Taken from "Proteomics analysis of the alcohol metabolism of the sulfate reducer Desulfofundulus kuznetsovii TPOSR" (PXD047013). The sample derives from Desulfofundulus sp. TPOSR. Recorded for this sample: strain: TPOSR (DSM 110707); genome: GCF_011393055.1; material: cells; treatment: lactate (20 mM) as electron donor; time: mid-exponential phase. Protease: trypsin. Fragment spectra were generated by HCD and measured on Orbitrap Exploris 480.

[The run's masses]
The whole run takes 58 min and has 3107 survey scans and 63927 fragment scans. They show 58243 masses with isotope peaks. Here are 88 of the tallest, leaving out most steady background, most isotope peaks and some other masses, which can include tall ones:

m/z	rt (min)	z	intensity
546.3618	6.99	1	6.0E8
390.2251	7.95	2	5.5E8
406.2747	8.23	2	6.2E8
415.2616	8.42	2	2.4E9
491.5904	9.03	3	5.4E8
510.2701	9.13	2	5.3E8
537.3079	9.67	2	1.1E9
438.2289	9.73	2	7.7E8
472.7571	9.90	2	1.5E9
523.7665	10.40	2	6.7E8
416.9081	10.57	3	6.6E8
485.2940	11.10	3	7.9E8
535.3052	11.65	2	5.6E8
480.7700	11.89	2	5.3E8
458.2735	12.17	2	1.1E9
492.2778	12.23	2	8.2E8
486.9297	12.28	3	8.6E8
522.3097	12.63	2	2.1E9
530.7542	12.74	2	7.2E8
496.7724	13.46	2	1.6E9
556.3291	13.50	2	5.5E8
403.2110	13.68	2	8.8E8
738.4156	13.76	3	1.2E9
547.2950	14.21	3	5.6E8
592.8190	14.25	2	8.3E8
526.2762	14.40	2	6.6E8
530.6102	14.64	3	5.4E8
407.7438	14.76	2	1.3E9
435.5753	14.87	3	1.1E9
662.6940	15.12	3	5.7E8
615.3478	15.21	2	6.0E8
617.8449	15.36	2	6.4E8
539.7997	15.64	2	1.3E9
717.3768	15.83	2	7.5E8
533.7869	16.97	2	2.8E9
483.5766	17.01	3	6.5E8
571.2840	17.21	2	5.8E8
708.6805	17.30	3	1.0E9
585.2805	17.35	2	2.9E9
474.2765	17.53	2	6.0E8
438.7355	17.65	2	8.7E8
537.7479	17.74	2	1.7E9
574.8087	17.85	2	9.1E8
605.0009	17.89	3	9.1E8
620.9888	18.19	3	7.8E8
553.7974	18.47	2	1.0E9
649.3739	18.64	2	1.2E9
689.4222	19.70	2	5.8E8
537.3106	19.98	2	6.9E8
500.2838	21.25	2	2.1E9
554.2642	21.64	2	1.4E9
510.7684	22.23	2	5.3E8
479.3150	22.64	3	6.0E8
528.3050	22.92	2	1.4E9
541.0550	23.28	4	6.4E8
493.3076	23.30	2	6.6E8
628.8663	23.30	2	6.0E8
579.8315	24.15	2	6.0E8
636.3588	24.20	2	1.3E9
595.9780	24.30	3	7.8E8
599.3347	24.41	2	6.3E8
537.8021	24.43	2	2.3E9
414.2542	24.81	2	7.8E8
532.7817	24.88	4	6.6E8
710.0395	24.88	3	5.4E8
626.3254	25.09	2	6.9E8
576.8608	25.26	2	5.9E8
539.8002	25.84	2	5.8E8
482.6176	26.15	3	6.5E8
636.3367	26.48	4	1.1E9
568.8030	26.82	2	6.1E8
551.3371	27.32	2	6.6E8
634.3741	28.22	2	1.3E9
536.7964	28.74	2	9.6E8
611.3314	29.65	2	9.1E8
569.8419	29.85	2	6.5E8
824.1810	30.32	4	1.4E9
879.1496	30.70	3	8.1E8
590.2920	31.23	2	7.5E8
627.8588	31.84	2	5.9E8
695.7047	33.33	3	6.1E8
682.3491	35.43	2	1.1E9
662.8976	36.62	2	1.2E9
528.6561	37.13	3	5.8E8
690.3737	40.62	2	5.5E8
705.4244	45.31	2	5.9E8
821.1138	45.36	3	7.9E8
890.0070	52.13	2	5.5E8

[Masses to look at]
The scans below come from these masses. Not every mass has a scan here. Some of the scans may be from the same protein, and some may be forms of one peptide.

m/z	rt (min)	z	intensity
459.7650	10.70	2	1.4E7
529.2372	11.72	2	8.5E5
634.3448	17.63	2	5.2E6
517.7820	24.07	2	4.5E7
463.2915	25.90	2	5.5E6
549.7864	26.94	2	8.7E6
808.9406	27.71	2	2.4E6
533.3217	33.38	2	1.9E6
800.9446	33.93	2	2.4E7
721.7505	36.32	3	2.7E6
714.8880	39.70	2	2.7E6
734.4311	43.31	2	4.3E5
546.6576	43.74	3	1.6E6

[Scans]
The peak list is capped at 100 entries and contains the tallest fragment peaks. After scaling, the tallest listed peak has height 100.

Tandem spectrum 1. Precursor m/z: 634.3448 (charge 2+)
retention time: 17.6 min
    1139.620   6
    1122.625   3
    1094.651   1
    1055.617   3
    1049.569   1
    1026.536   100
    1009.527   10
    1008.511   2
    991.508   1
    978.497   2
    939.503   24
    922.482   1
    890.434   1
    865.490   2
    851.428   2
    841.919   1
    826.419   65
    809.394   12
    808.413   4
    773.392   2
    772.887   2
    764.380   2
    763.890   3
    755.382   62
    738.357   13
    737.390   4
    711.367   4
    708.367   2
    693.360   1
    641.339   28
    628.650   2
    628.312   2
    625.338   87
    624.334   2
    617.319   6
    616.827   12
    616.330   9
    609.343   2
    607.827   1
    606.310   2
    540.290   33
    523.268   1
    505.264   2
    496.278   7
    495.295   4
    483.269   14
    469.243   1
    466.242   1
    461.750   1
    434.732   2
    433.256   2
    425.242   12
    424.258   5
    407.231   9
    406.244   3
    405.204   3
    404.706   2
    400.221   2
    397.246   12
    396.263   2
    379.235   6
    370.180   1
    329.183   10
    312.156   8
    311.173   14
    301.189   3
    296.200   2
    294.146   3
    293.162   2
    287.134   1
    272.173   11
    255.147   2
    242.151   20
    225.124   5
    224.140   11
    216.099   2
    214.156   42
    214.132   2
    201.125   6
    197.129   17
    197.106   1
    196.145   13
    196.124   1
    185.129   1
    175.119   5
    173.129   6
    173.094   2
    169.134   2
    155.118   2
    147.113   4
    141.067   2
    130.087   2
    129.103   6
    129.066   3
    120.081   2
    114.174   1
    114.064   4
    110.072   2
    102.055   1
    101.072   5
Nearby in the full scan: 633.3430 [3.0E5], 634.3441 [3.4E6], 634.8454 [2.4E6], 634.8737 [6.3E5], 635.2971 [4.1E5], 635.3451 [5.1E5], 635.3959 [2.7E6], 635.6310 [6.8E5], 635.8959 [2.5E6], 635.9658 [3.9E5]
Matched peaks: 1026.536 is y10, 625.338 is precursor-H2O++, 826.419 is y8, 755.382 is y7, 214.156 is a2, 540.290 is y5, 641.339 is y6, 939.503 is y9, 242.151 is b2, 311.173 is b3-H2O, 483.269 is y4, 738.357 is y7-NH3, 809.394 is y8-NH3, 425.242 is b4-NH3, 272.173 is y2, 224.140 is b2-H2O, 329.183 is b3, 312.156 is b3-NH3, 496.278 is b5-NH3, 1139.620 is y11, 173.129 is int(LS-CO), 201.125 is int(LS), 424.258 is b4-H2O, 101.072 is a1, 225.124 is b2-NH3, 175.119 is y1, 711.367 is b7-NH3, 808.413 is y8-H2O, 495.295 is b5-H2O, 405.204 is y8-NH3++, 301.189 is a3, 609.343 is b6-H2O, 255.147 is y2-NH3, 216.099 is int(NT), 978.497 is b10-H2O, 400.221 is int(LANT), 404.706 is y8-H2O++, 466.242 is y4-NH3, 922.482 is y9-NH3, 185.129 is int(LA), 523.268 is y5-NH3, 287.134 is int(ANT)
First choice: QLSLANTGPNPR
Match probability: 99%
Protein: Iron-containing alcohol dehydrogenase (GFC01_00340, A0A6N7IL94, Desulfofundulus thermobenzoicus)

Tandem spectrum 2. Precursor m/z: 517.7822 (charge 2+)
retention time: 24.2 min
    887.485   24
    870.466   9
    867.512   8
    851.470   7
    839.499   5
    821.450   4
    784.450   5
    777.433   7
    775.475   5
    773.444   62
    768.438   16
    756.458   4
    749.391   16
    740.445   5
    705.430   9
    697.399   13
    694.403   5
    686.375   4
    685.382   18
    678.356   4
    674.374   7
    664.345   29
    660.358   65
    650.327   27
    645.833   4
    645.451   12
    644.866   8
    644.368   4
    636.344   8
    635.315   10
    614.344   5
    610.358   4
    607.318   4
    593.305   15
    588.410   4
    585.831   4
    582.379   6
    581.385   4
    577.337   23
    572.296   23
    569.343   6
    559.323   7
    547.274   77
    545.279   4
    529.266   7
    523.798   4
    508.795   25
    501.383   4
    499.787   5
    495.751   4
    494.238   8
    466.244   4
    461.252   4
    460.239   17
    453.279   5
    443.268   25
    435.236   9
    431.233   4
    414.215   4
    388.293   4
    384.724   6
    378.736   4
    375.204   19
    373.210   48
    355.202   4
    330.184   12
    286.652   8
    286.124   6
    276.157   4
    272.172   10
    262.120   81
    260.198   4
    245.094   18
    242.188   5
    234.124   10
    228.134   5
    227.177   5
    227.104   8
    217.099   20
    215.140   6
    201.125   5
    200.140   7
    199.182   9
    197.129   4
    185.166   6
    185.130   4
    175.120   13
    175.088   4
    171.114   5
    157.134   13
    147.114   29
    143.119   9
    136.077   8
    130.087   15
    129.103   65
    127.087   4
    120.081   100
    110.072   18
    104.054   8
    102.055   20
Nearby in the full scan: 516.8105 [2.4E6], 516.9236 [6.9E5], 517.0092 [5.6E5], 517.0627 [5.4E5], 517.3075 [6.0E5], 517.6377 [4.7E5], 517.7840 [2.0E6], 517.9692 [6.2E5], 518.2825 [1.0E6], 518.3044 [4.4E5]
Matched peaks: 120.081 is F immonium, 262.120 is b2, 547.274 is y5, 129.103 is y1-H2O, 660.358 is y6, 773.444 is y7, 373.210 is y3, 147.114 is y1, 887.485 is y8, 102.055 is E immonium, 375.204 is b3, 245.094 is b2-NH3, 460.239 is y4, 130.087 is y1-NH3, 234.124 is a2, 199.182 is int(LI-CO), 870.466 is y8-NH3, 227.104 is int(PE), 529.266 is y5-H2O, 200.140 is int(NL-CO), 228.134 is int(NL), 201.125 is int(IS), 227.177 is int(LI), 355.202 is y3-H2O, 276.157 is y2
First choice: FNLISSPEK
Match probability: 99%
Protein: Iron-containing alcohol dehydrogenase (GFC01_00340, A0A6N7IL94, Desulfofundulus thermobenzoicus)
Probably mixed in: RLEIGQAVLHYPR [z=3] - 175.120 is y1, 272.172 is y2, 435.236 is y3, 569.343 is b5, 572.296 is y4, 685.382 is y5, 697.399 is b6, 768.438 is b7, 784.450 is y6, 867.512 is b8

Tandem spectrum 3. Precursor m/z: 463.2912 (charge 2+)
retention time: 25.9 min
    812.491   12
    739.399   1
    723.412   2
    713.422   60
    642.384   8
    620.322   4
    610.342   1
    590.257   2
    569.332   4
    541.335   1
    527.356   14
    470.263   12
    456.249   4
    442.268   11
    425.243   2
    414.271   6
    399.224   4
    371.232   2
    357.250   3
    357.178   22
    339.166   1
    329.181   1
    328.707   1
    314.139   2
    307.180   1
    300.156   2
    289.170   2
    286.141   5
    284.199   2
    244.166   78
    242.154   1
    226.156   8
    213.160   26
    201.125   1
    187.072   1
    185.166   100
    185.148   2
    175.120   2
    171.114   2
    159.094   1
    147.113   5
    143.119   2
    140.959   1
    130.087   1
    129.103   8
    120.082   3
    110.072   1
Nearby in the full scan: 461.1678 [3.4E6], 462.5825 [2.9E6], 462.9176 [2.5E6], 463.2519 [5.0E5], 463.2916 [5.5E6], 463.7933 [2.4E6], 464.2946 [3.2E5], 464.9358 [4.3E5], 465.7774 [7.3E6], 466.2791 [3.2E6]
Matched peaks: 185.166 is a2, 244.166 is y2, 713.422 is y7, 213.160 is b2, 357.178 is int(ADLG), 527.356 is y5, 812.491 is y8, 642.384 is y6, 129.103 is y1-H2O, 226.156 is y2-H2O, 414.271 is y4, 286.141 is int(VAD), 147.113 is y1, 399.224 is b4, 569.332 is b6, 357.250 is y3, 171.114 is int(VA), 284.199 is b3, 300.156 is int(ADL), 143.119 is int(VA-CO), 371.232 is a4, 130.087 is y1-NH3, 541.335 is a6, 187.072 is int(AD)
First choice: LVADLGIPK
Match probability: 99%
Protein: Iron-containing alcohol dehydrogenase (GFC01_00340, A0A6N7IL94, Desulfofundulus thermobenzoicus)

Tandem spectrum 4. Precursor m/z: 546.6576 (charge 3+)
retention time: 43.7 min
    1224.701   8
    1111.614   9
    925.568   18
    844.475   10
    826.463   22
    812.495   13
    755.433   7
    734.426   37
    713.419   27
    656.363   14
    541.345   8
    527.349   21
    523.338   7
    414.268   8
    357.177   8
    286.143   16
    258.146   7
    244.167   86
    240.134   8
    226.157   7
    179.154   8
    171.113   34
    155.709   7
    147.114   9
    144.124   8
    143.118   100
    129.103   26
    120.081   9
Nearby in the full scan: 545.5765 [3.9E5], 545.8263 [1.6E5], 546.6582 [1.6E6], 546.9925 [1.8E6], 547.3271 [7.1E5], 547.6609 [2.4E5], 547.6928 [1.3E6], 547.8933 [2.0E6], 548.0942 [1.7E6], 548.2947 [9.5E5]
Relative to scan 3, this peptide measures about 712.38 Da heavier. Shared peaks include that scan's y1, y2, y4, y5, y7 and y8. Moved by the same mass: that scan's b4 to 1111.614 (b11 here).
Matched peaks: 143.118 is a2, 244.167 is y2, 734.426 is y14++, 171.113 is b2, 713.419 is y7, 129.103 is y1-H2O, 826.463 is b8, 527.349 is y5, 925.568 is y9, 286.143 is b3, 812.495 is y8, 1111.614 is b11, 147.114 is y1, 414.268 is y4, 357.177 is b4, 144.124 is a2 13C, 1224.701 is b12, 258.146 is a3, 226.157 is y2-H2O
First choice: AVDAVEKLVADLGIPK
Match probability: 99%
Protein: Iron-containing alcohol dehydrogenase (GFC01_00340, A0A6N7IL94, Desulfofundulus thermobenzoicus)

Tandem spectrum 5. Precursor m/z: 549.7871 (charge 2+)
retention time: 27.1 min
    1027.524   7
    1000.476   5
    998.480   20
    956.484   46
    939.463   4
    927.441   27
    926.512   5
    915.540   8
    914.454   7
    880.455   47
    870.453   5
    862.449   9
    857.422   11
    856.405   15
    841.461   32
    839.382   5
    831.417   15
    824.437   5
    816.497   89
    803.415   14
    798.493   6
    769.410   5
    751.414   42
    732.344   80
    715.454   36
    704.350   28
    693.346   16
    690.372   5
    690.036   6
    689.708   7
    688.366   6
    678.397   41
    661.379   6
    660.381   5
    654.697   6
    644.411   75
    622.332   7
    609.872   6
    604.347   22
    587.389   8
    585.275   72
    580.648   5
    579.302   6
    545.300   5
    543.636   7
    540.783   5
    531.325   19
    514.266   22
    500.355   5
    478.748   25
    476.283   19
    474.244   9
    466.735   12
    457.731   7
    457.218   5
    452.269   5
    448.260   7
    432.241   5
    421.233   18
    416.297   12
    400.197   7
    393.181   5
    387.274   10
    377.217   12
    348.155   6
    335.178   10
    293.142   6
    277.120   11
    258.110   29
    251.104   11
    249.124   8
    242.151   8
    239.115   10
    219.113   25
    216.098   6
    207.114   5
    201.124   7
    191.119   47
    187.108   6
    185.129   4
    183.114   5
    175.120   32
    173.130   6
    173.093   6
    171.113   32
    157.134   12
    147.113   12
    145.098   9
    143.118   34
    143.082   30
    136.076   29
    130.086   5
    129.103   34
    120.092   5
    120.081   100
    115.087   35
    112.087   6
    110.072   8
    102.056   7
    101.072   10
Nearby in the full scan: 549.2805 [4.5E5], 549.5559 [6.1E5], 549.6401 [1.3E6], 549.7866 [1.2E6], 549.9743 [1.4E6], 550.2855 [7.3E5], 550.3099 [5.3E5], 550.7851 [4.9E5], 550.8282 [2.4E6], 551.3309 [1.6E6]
Matched peaks: 120.081 is F immonium, 191.119 is a2, 880.455 is y7, 751.414 is y6, 175.120 is y1, 219.113 is b2, 514.266 is y8++, 604.347 is y5, 476.283 is y4, 377.217 is y3, 101.072 is Q immonium, 862.449 is y7-H2O, 102.056 is E immonium, 1027.524 is y8, 112.087 is R-NH3 immonium, 348.155 is b3, 540.783 is precursor-H2O++
First choice: AFEFQVTTR
Match probability: 99%
Protein: Iron-containing alcohol dehydrogenase (GFC01_00340, A0A6N7IL94, Desulfofundulus thermobenzoicus)
Probably mixed in: RQDGQFVTAGSILVR [z=3] - 387.274 is y3, 400.197 is b3, 457.218 is b4, 500.355 is y4, 585.275 is b5, 587.389 is y5, 644.411 is y6, 732.344 is b6, 816.497 is y8, 831.417 is b7

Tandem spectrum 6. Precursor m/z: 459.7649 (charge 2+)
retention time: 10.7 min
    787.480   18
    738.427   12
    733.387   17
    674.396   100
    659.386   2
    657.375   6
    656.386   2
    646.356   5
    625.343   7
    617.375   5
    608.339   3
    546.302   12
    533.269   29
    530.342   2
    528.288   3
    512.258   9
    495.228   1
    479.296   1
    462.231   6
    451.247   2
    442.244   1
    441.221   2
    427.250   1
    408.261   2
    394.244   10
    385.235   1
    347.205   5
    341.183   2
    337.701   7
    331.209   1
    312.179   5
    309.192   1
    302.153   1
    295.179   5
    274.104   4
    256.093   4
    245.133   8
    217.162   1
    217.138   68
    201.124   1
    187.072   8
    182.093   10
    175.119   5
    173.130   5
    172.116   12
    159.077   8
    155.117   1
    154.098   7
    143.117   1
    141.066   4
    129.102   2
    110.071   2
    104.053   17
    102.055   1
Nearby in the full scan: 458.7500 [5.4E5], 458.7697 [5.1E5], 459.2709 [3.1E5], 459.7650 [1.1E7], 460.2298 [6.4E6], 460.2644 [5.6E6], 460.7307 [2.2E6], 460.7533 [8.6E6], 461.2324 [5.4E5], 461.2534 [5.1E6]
Matched peaks: 674.396 is y6, 217.138 is a2, 787.480 is y7, 104.053 is M immonium, 394.244 is y7++, 245.133 is b2, 337.701 is y6++, 657.375 is y6-NH3, 617.375 is y5, 530.342 is y4, 451.247 is precursor-NH3++, 656.386 is y6-H2O, 129.102 is y1-H2O, 302.153 is b3, 309.192 is y5++, 385.235 is y7-H2O++
First choice: MIGSNIRK
Match probability: 99%
Protein: Iron-containing alcohol dehydrogenase (GFC01_00340, A0A6N7IL94, Desulfofundulus thermobenzoicus)
Probably mixed in: GESIADTAR [z=2] - 175.119 is y1, 187.072 is b2, 274.104 is b3, 347.205 is y3, 462.231 is y4, 533.269 is y5, 646.356 is y6, 733.387 is y7

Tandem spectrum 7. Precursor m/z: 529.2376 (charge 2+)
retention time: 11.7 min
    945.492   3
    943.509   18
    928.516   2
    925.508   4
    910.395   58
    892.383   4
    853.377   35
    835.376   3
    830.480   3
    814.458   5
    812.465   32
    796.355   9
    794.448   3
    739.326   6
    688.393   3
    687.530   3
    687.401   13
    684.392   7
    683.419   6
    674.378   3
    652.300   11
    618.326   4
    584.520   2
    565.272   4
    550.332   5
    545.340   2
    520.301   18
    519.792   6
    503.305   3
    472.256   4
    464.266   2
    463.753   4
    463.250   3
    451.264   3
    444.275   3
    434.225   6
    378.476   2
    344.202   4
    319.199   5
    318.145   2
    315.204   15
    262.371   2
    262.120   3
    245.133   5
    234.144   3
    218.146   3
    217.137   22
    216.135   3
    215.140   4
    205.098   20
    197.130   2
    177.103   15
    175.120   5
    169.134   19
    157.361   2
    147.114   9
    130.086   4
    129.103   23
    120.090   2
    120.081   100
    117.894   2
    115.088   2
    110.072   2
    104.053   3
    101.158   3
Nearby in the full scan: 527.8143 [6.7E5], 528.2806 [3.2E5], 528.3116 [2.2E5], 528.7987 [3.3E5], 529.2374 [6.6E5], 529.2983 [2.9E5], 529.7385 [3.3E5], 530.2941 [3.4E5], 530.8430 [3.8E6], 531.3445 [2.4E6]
Matched peaks: 120.081 is F immonium, 910.395 is y10, 853.377 is y9, 129.103 is y1-H2O, 205.098 is b2, 177.103 is a2, 652.300 is y6, 147.114 is y1, 796.355 is y8, 434.225 is y4, 739.326 is y7, 319.199 is y3, 130.086 is y1-NH3, 565.272 is y5, 892.383 is y10-H2O, 262.120 is b3, 104.053 is M immonium
First choice: FGGGSSMDTAK
Match probability: 99%
Protein: Iron-containing alcohol dehydrogenase (GFC01_00340, A0A6N7IL94, Desulfofundulus thermobenzoicus)

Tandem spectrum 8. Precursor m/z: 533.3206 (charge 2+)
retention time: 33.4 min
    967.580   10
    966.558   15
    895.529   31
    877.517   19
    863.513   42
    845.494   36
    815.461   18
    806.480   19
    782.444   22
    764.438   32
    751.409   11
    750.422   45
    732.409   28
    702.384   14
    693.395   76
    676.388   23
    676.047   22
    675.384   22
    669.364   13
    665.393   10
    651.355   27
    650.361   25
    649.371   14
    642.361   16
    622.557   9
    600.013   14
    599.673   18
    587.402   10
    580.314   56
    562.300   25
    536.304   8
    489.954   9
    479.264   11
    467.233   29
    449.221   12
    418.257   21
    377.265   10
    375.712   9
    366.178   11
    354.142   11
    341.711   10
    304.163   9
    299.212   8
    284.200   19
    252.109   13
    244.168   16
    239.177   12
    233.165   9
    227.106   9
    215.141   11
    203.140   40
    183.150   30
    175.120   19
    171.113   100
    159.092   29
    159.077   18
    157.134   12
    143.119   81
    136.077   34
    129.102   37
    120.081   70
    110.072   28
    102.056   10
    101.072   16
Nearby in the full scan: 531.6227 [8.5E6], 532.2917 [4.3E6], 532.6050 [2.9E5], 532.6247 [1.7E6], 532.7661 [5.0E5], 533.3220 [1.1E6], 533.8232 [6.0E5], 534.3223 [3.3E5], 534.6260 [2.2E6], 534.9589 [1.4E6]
Matched peaks: 171.113 is b2, 143.119 is a2, 750.422 is b7, 863.513 is b8, 203.140 is y2, 845.494 is b8-H2O, 764.438 is y7-H2O, 895.529 is y8, 110.072 is H immonium, 732.409 is b7-H2O, 651.355 is y6-H2O, 782.444 is y7, 284.200 is b3, 877.517 is y8-H2O, 966.558 is y9, 649.371 is b6, 669.364 is y6, 479.264 is int(ILDH), 215.141 is int(TL), 354.142 is int(DHT), 366.178 is int(LDH), 375.712 is b7++
First choice: VAILDHTLLA
Match probability: 99%
Protein: Iron-containing alcohol dehydrogenase (GFC01_00340, A0A6N7IL94, Desulfofundulus thermobenzoicus)

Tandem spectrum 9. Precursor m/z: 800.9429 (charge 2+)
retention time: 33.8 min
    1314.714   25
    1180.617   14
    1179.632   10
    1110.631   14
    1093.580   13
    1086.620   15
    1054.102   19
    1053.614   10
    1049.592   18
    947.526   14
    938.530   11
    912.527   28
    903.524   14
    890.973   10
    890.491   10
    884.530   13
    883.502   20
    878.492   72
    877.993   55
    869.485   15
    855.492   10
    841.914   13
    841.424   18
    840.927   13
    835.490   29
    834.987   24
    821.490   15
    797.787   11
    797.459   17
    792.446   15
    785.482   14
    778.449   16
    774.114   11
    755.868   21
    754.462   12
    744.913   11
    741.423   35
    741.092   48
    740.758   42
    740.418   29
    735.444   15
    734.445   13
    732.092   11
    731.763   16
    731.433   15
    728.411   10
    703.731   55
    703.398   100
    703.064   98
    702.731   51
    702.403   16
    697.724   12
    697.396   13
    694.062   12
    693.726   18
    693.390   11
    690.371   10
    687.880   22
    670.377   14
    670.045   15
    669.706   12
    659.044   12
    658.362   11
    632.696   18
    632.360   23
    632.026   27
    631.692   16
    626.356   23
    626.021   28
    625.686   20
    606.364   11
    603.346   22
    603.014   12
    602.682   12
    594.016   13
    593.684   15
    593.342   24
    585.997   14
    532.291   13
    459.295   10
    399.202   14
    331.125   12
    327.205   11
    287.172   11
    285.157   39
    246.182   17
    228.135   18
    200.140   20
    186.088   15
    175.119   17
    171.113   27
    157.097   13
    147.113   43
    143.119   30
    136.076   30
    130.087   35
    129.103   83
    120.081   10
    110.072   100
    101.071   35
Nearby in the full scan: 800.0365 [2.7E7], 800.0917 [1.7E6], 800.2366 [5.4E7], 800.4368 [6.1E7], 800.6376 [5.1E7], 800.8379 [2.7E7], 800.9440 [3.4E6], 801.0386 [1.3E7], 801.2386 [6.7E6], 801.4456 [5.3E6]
Matched peaks: 1314.714 is y12, 200.140 is b2, 175.119 is y1, 1086.620 is y10, 785.482 is y7, 287.172 is b3
First choice: KASPMSDVLALEAIR
Match probability: 90%
Protein: Iron-containing alcohol dehydrogenase (GFC01_00340, A0A6N7IL94, Desulfofundulus thermobenzoicus)

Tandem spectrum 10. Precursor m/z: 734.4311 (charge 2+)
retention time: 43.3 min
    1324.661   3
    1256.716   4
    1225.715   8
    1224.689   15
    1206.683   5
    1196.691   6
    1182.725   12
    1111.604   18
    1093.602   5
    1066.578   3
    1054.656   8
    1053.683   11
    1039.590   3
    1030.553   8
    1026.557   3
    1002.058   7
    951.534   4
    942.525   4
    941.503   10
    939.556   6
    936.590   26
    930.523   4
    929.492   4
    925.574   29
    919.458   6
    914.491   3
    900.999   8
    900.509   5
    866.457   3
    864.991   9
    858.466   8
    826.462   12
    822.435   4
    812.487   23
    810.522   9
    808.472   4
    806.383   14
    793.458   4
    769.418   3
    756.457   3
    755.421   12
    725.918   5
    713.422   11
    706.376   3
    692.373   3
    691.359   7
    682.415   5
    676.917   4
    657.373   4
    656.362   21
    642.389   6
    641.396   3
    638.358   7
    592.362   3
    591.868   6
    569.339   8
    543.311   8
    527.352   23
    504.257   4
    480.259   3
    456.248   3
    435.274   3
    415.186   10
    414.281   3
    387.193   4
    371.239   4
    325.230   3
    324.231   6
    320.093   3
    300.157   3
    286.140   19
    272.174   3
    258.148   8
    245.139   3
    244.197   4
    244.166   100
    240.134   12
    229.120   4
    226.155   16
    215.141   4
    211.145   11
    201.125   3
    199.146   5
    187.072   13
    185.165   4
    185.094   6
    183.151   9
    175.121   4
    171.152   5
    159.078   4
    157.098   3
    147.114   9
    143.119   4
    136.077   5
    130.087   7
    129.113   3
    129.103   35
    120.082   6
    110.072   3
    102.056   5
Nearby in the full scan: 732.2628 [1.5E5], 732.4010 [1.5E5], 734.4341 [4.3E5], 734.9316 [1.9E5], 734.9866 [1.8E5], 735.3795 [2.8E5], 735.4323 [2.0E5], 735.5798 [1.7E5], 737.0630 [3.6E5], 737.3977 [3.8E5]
Relative to scan 4, this peptide measures about 170.10 Da lighter. The peaks in common include that scan's y1, y2, y5, y7, y8 and y9. Shifted by that mass: scan 4's b4 to 187.072 (b2 here), b8 to 656.362 (b6 here), b11 to 941.503 (b9 here).
Matched peaks: 244.166 is y2, 129.103 is y1-H2O, 925.574 is y9, 812.487 is y8, 527.352 is y5, 656.362 is b6, 286.140 is b3, 1111.604 is b11, 226.155 is y2-H2O, 1224.689 is b12, 187.072 is b2, 826.462 is b8, 1182.725 is y11, 755.421 is b7, 211.145 is int(IP), 713.422 is y7, 1053.683 is y10, 941.503 is b9, 415.186 is b4, 147.114 is y1, 183.151 is int(IP-CO), 258.148 is a3, 130.087 is y1-NH3, 638.358 is b6-H2O, 591.868 is y11++, 642.389 is y6, 1196.691 is a12, 725.918 is precursor-NH3++, 1093.602 is b11-H2O, 1206.683 is b12-H2O, 102.056 is E immonium, 159.078 is a2, 808.472 is b8-H2O, 229.120 is int(VE), 676.917 is y13++, 641.396 is y12++, 201.125 is int(VE-CO), 300.157 is int(AVE)
First choice: DAVEKLVADLGIPK
Match probability: 99%
Protein: Iron-containing alcohol dehydrogenase (GFC01_00340, A0A6N7IL94, Desulfofundulus thermobenzoicus)

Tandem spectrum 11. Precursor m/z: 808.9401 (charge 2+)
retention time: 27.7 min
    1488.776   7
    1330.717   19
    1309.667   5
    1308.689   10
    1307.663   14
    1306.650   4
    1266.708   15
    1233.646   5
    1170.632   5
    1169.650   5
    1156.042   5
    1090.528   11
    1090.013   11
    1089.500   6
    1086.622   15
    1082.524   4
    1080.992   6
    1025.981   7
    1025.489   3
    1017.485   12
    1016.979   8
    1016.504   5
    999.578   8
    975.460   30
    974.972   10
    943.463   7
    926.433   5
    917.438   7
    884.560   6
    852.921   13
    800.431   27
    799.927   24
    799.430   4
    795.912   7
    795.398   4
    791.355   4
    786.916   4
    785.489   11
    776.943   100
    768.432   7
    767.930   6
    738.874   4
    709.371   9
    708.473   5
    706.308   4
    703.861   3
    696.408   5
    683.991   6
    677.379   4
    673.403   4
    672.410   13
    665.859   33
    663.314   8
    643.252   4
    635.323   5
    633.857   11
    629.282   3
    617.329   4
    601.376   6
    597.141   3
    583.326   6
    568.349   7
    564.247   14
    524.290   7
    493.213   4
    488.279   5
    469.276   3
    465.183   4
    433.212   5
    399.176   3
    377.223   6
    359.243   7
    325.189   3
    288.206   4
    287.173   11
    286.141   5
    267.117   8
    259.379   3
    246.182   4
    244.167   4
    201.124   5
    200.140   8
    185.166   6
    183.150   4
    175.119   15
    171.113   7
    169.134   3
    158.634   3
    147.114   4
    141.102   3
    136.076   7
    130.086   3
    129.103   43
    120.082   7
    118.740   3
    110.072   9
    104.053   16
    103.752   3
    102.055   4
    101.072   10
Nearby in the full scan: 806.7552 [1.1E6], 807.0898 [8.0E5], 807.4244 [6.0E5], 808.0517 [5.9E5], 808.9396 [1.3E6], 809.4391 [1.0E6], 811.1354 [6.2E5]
Relative to scan 9, this peptide measures about 15.99 Da heavier. Recurring here: scan 9's b2, b3, y1, y7 and y10. Shifted by that mass: that scan's y12 to 1330.717.
Matched peaks: 776.943 is precursor-CH4SO++, 665.859 is y12++, 800.431 is precursor-NH3++, 799.927 is precursor-H2O++, 1330.717 is y12, 104.053 is M immonium, 1266.708 is y12-CH4SO, 1086.622 is y10, 175.119 is y1, 672.410 is y6, 287.173 is b3, 633.857 is y12-CH4SO++, 785.489 is y7, 709.371 is y13++, 999.578 is y9, 200.140 is b2, 359.243 is y3, 1488.776 is y14, 601.376 is y5, 884.560 is y8, 488.279 is y4, 1233.646 is y11, 1016.504 is b10, 102.055 is E immonium, 677.379 is y13-CH4SO++, 288.206 is y2, 617.329 is y11++
First choice: KASPM[Oxidation]SDVLALEAIR
Match probability: 99%
Protein: Iron-containing alcohol dehydrogenase (GFC01_00340, A0A6N7IL94, Desulfofundulus thermobenzoicus)

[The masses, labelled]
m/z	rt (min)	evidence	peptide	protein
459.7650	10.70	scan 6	MIGSNIRK	Iron-containing alcohol dehydrogenase (A0A6N7IL94)
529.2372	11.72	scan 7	FGGGSSMDTAK	Iron-containing alcohol dehydrogenase (A0A6N7IL94)
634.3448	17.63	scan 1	QLSLANTGPNPR	Iron-containing alcohol dehydrogenase (A0A6N7IL94)
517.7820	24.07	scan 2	FNLISSPEK	Iron-containing alcohol dehydrogenase (A0A6N7IL94)
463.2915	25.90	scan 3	LVADLGIPK	Iron-containing alcohol dehydrogenase (A0A6N7IL94)
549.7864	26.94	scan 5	AFEFQVTTR	Iron-containing alcohol dehydrogenase (A0A6N7IL94)
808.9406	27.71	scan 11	KASPM[Oxidation]SDVLALEAIR	Iron-containing alcohol dehydrogenase (A0A6N7IL94)
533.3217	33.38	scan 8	VAILDHTLLA	Iron-containing alcohol dehydrogenase (A0A6N7IL94)
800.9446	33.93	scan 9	KASPMSDVLALEAIR	Iron-containing alcohol dehydrogenase (A0A6N7IL94)
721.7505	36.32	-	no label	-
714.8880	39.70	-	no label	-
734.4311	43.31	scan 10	DAVEKLVADLGIPK	Iron-containing alcohol dehydrogenase (A0A6N7IL94)
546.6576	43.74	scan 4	AVDAVEKLVADLGIPK	Iron-containing alcohol dehydrogenase (A0A6N7IL94)

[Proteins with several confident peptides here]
- Scans 1, 2, 3, 4, 5, 6, 7, 8, 9, 10 and 11: 10 peptides of Iron-containing alcohol dehydrogenase (GFC01_00340, A0A6N7IL94, Desulfofundulus thermobenzoicus). These scans cover residues 4-12, 96-106, 173-182, 208-230, 292-300, 324-339 and 356-367 of its 382 residues.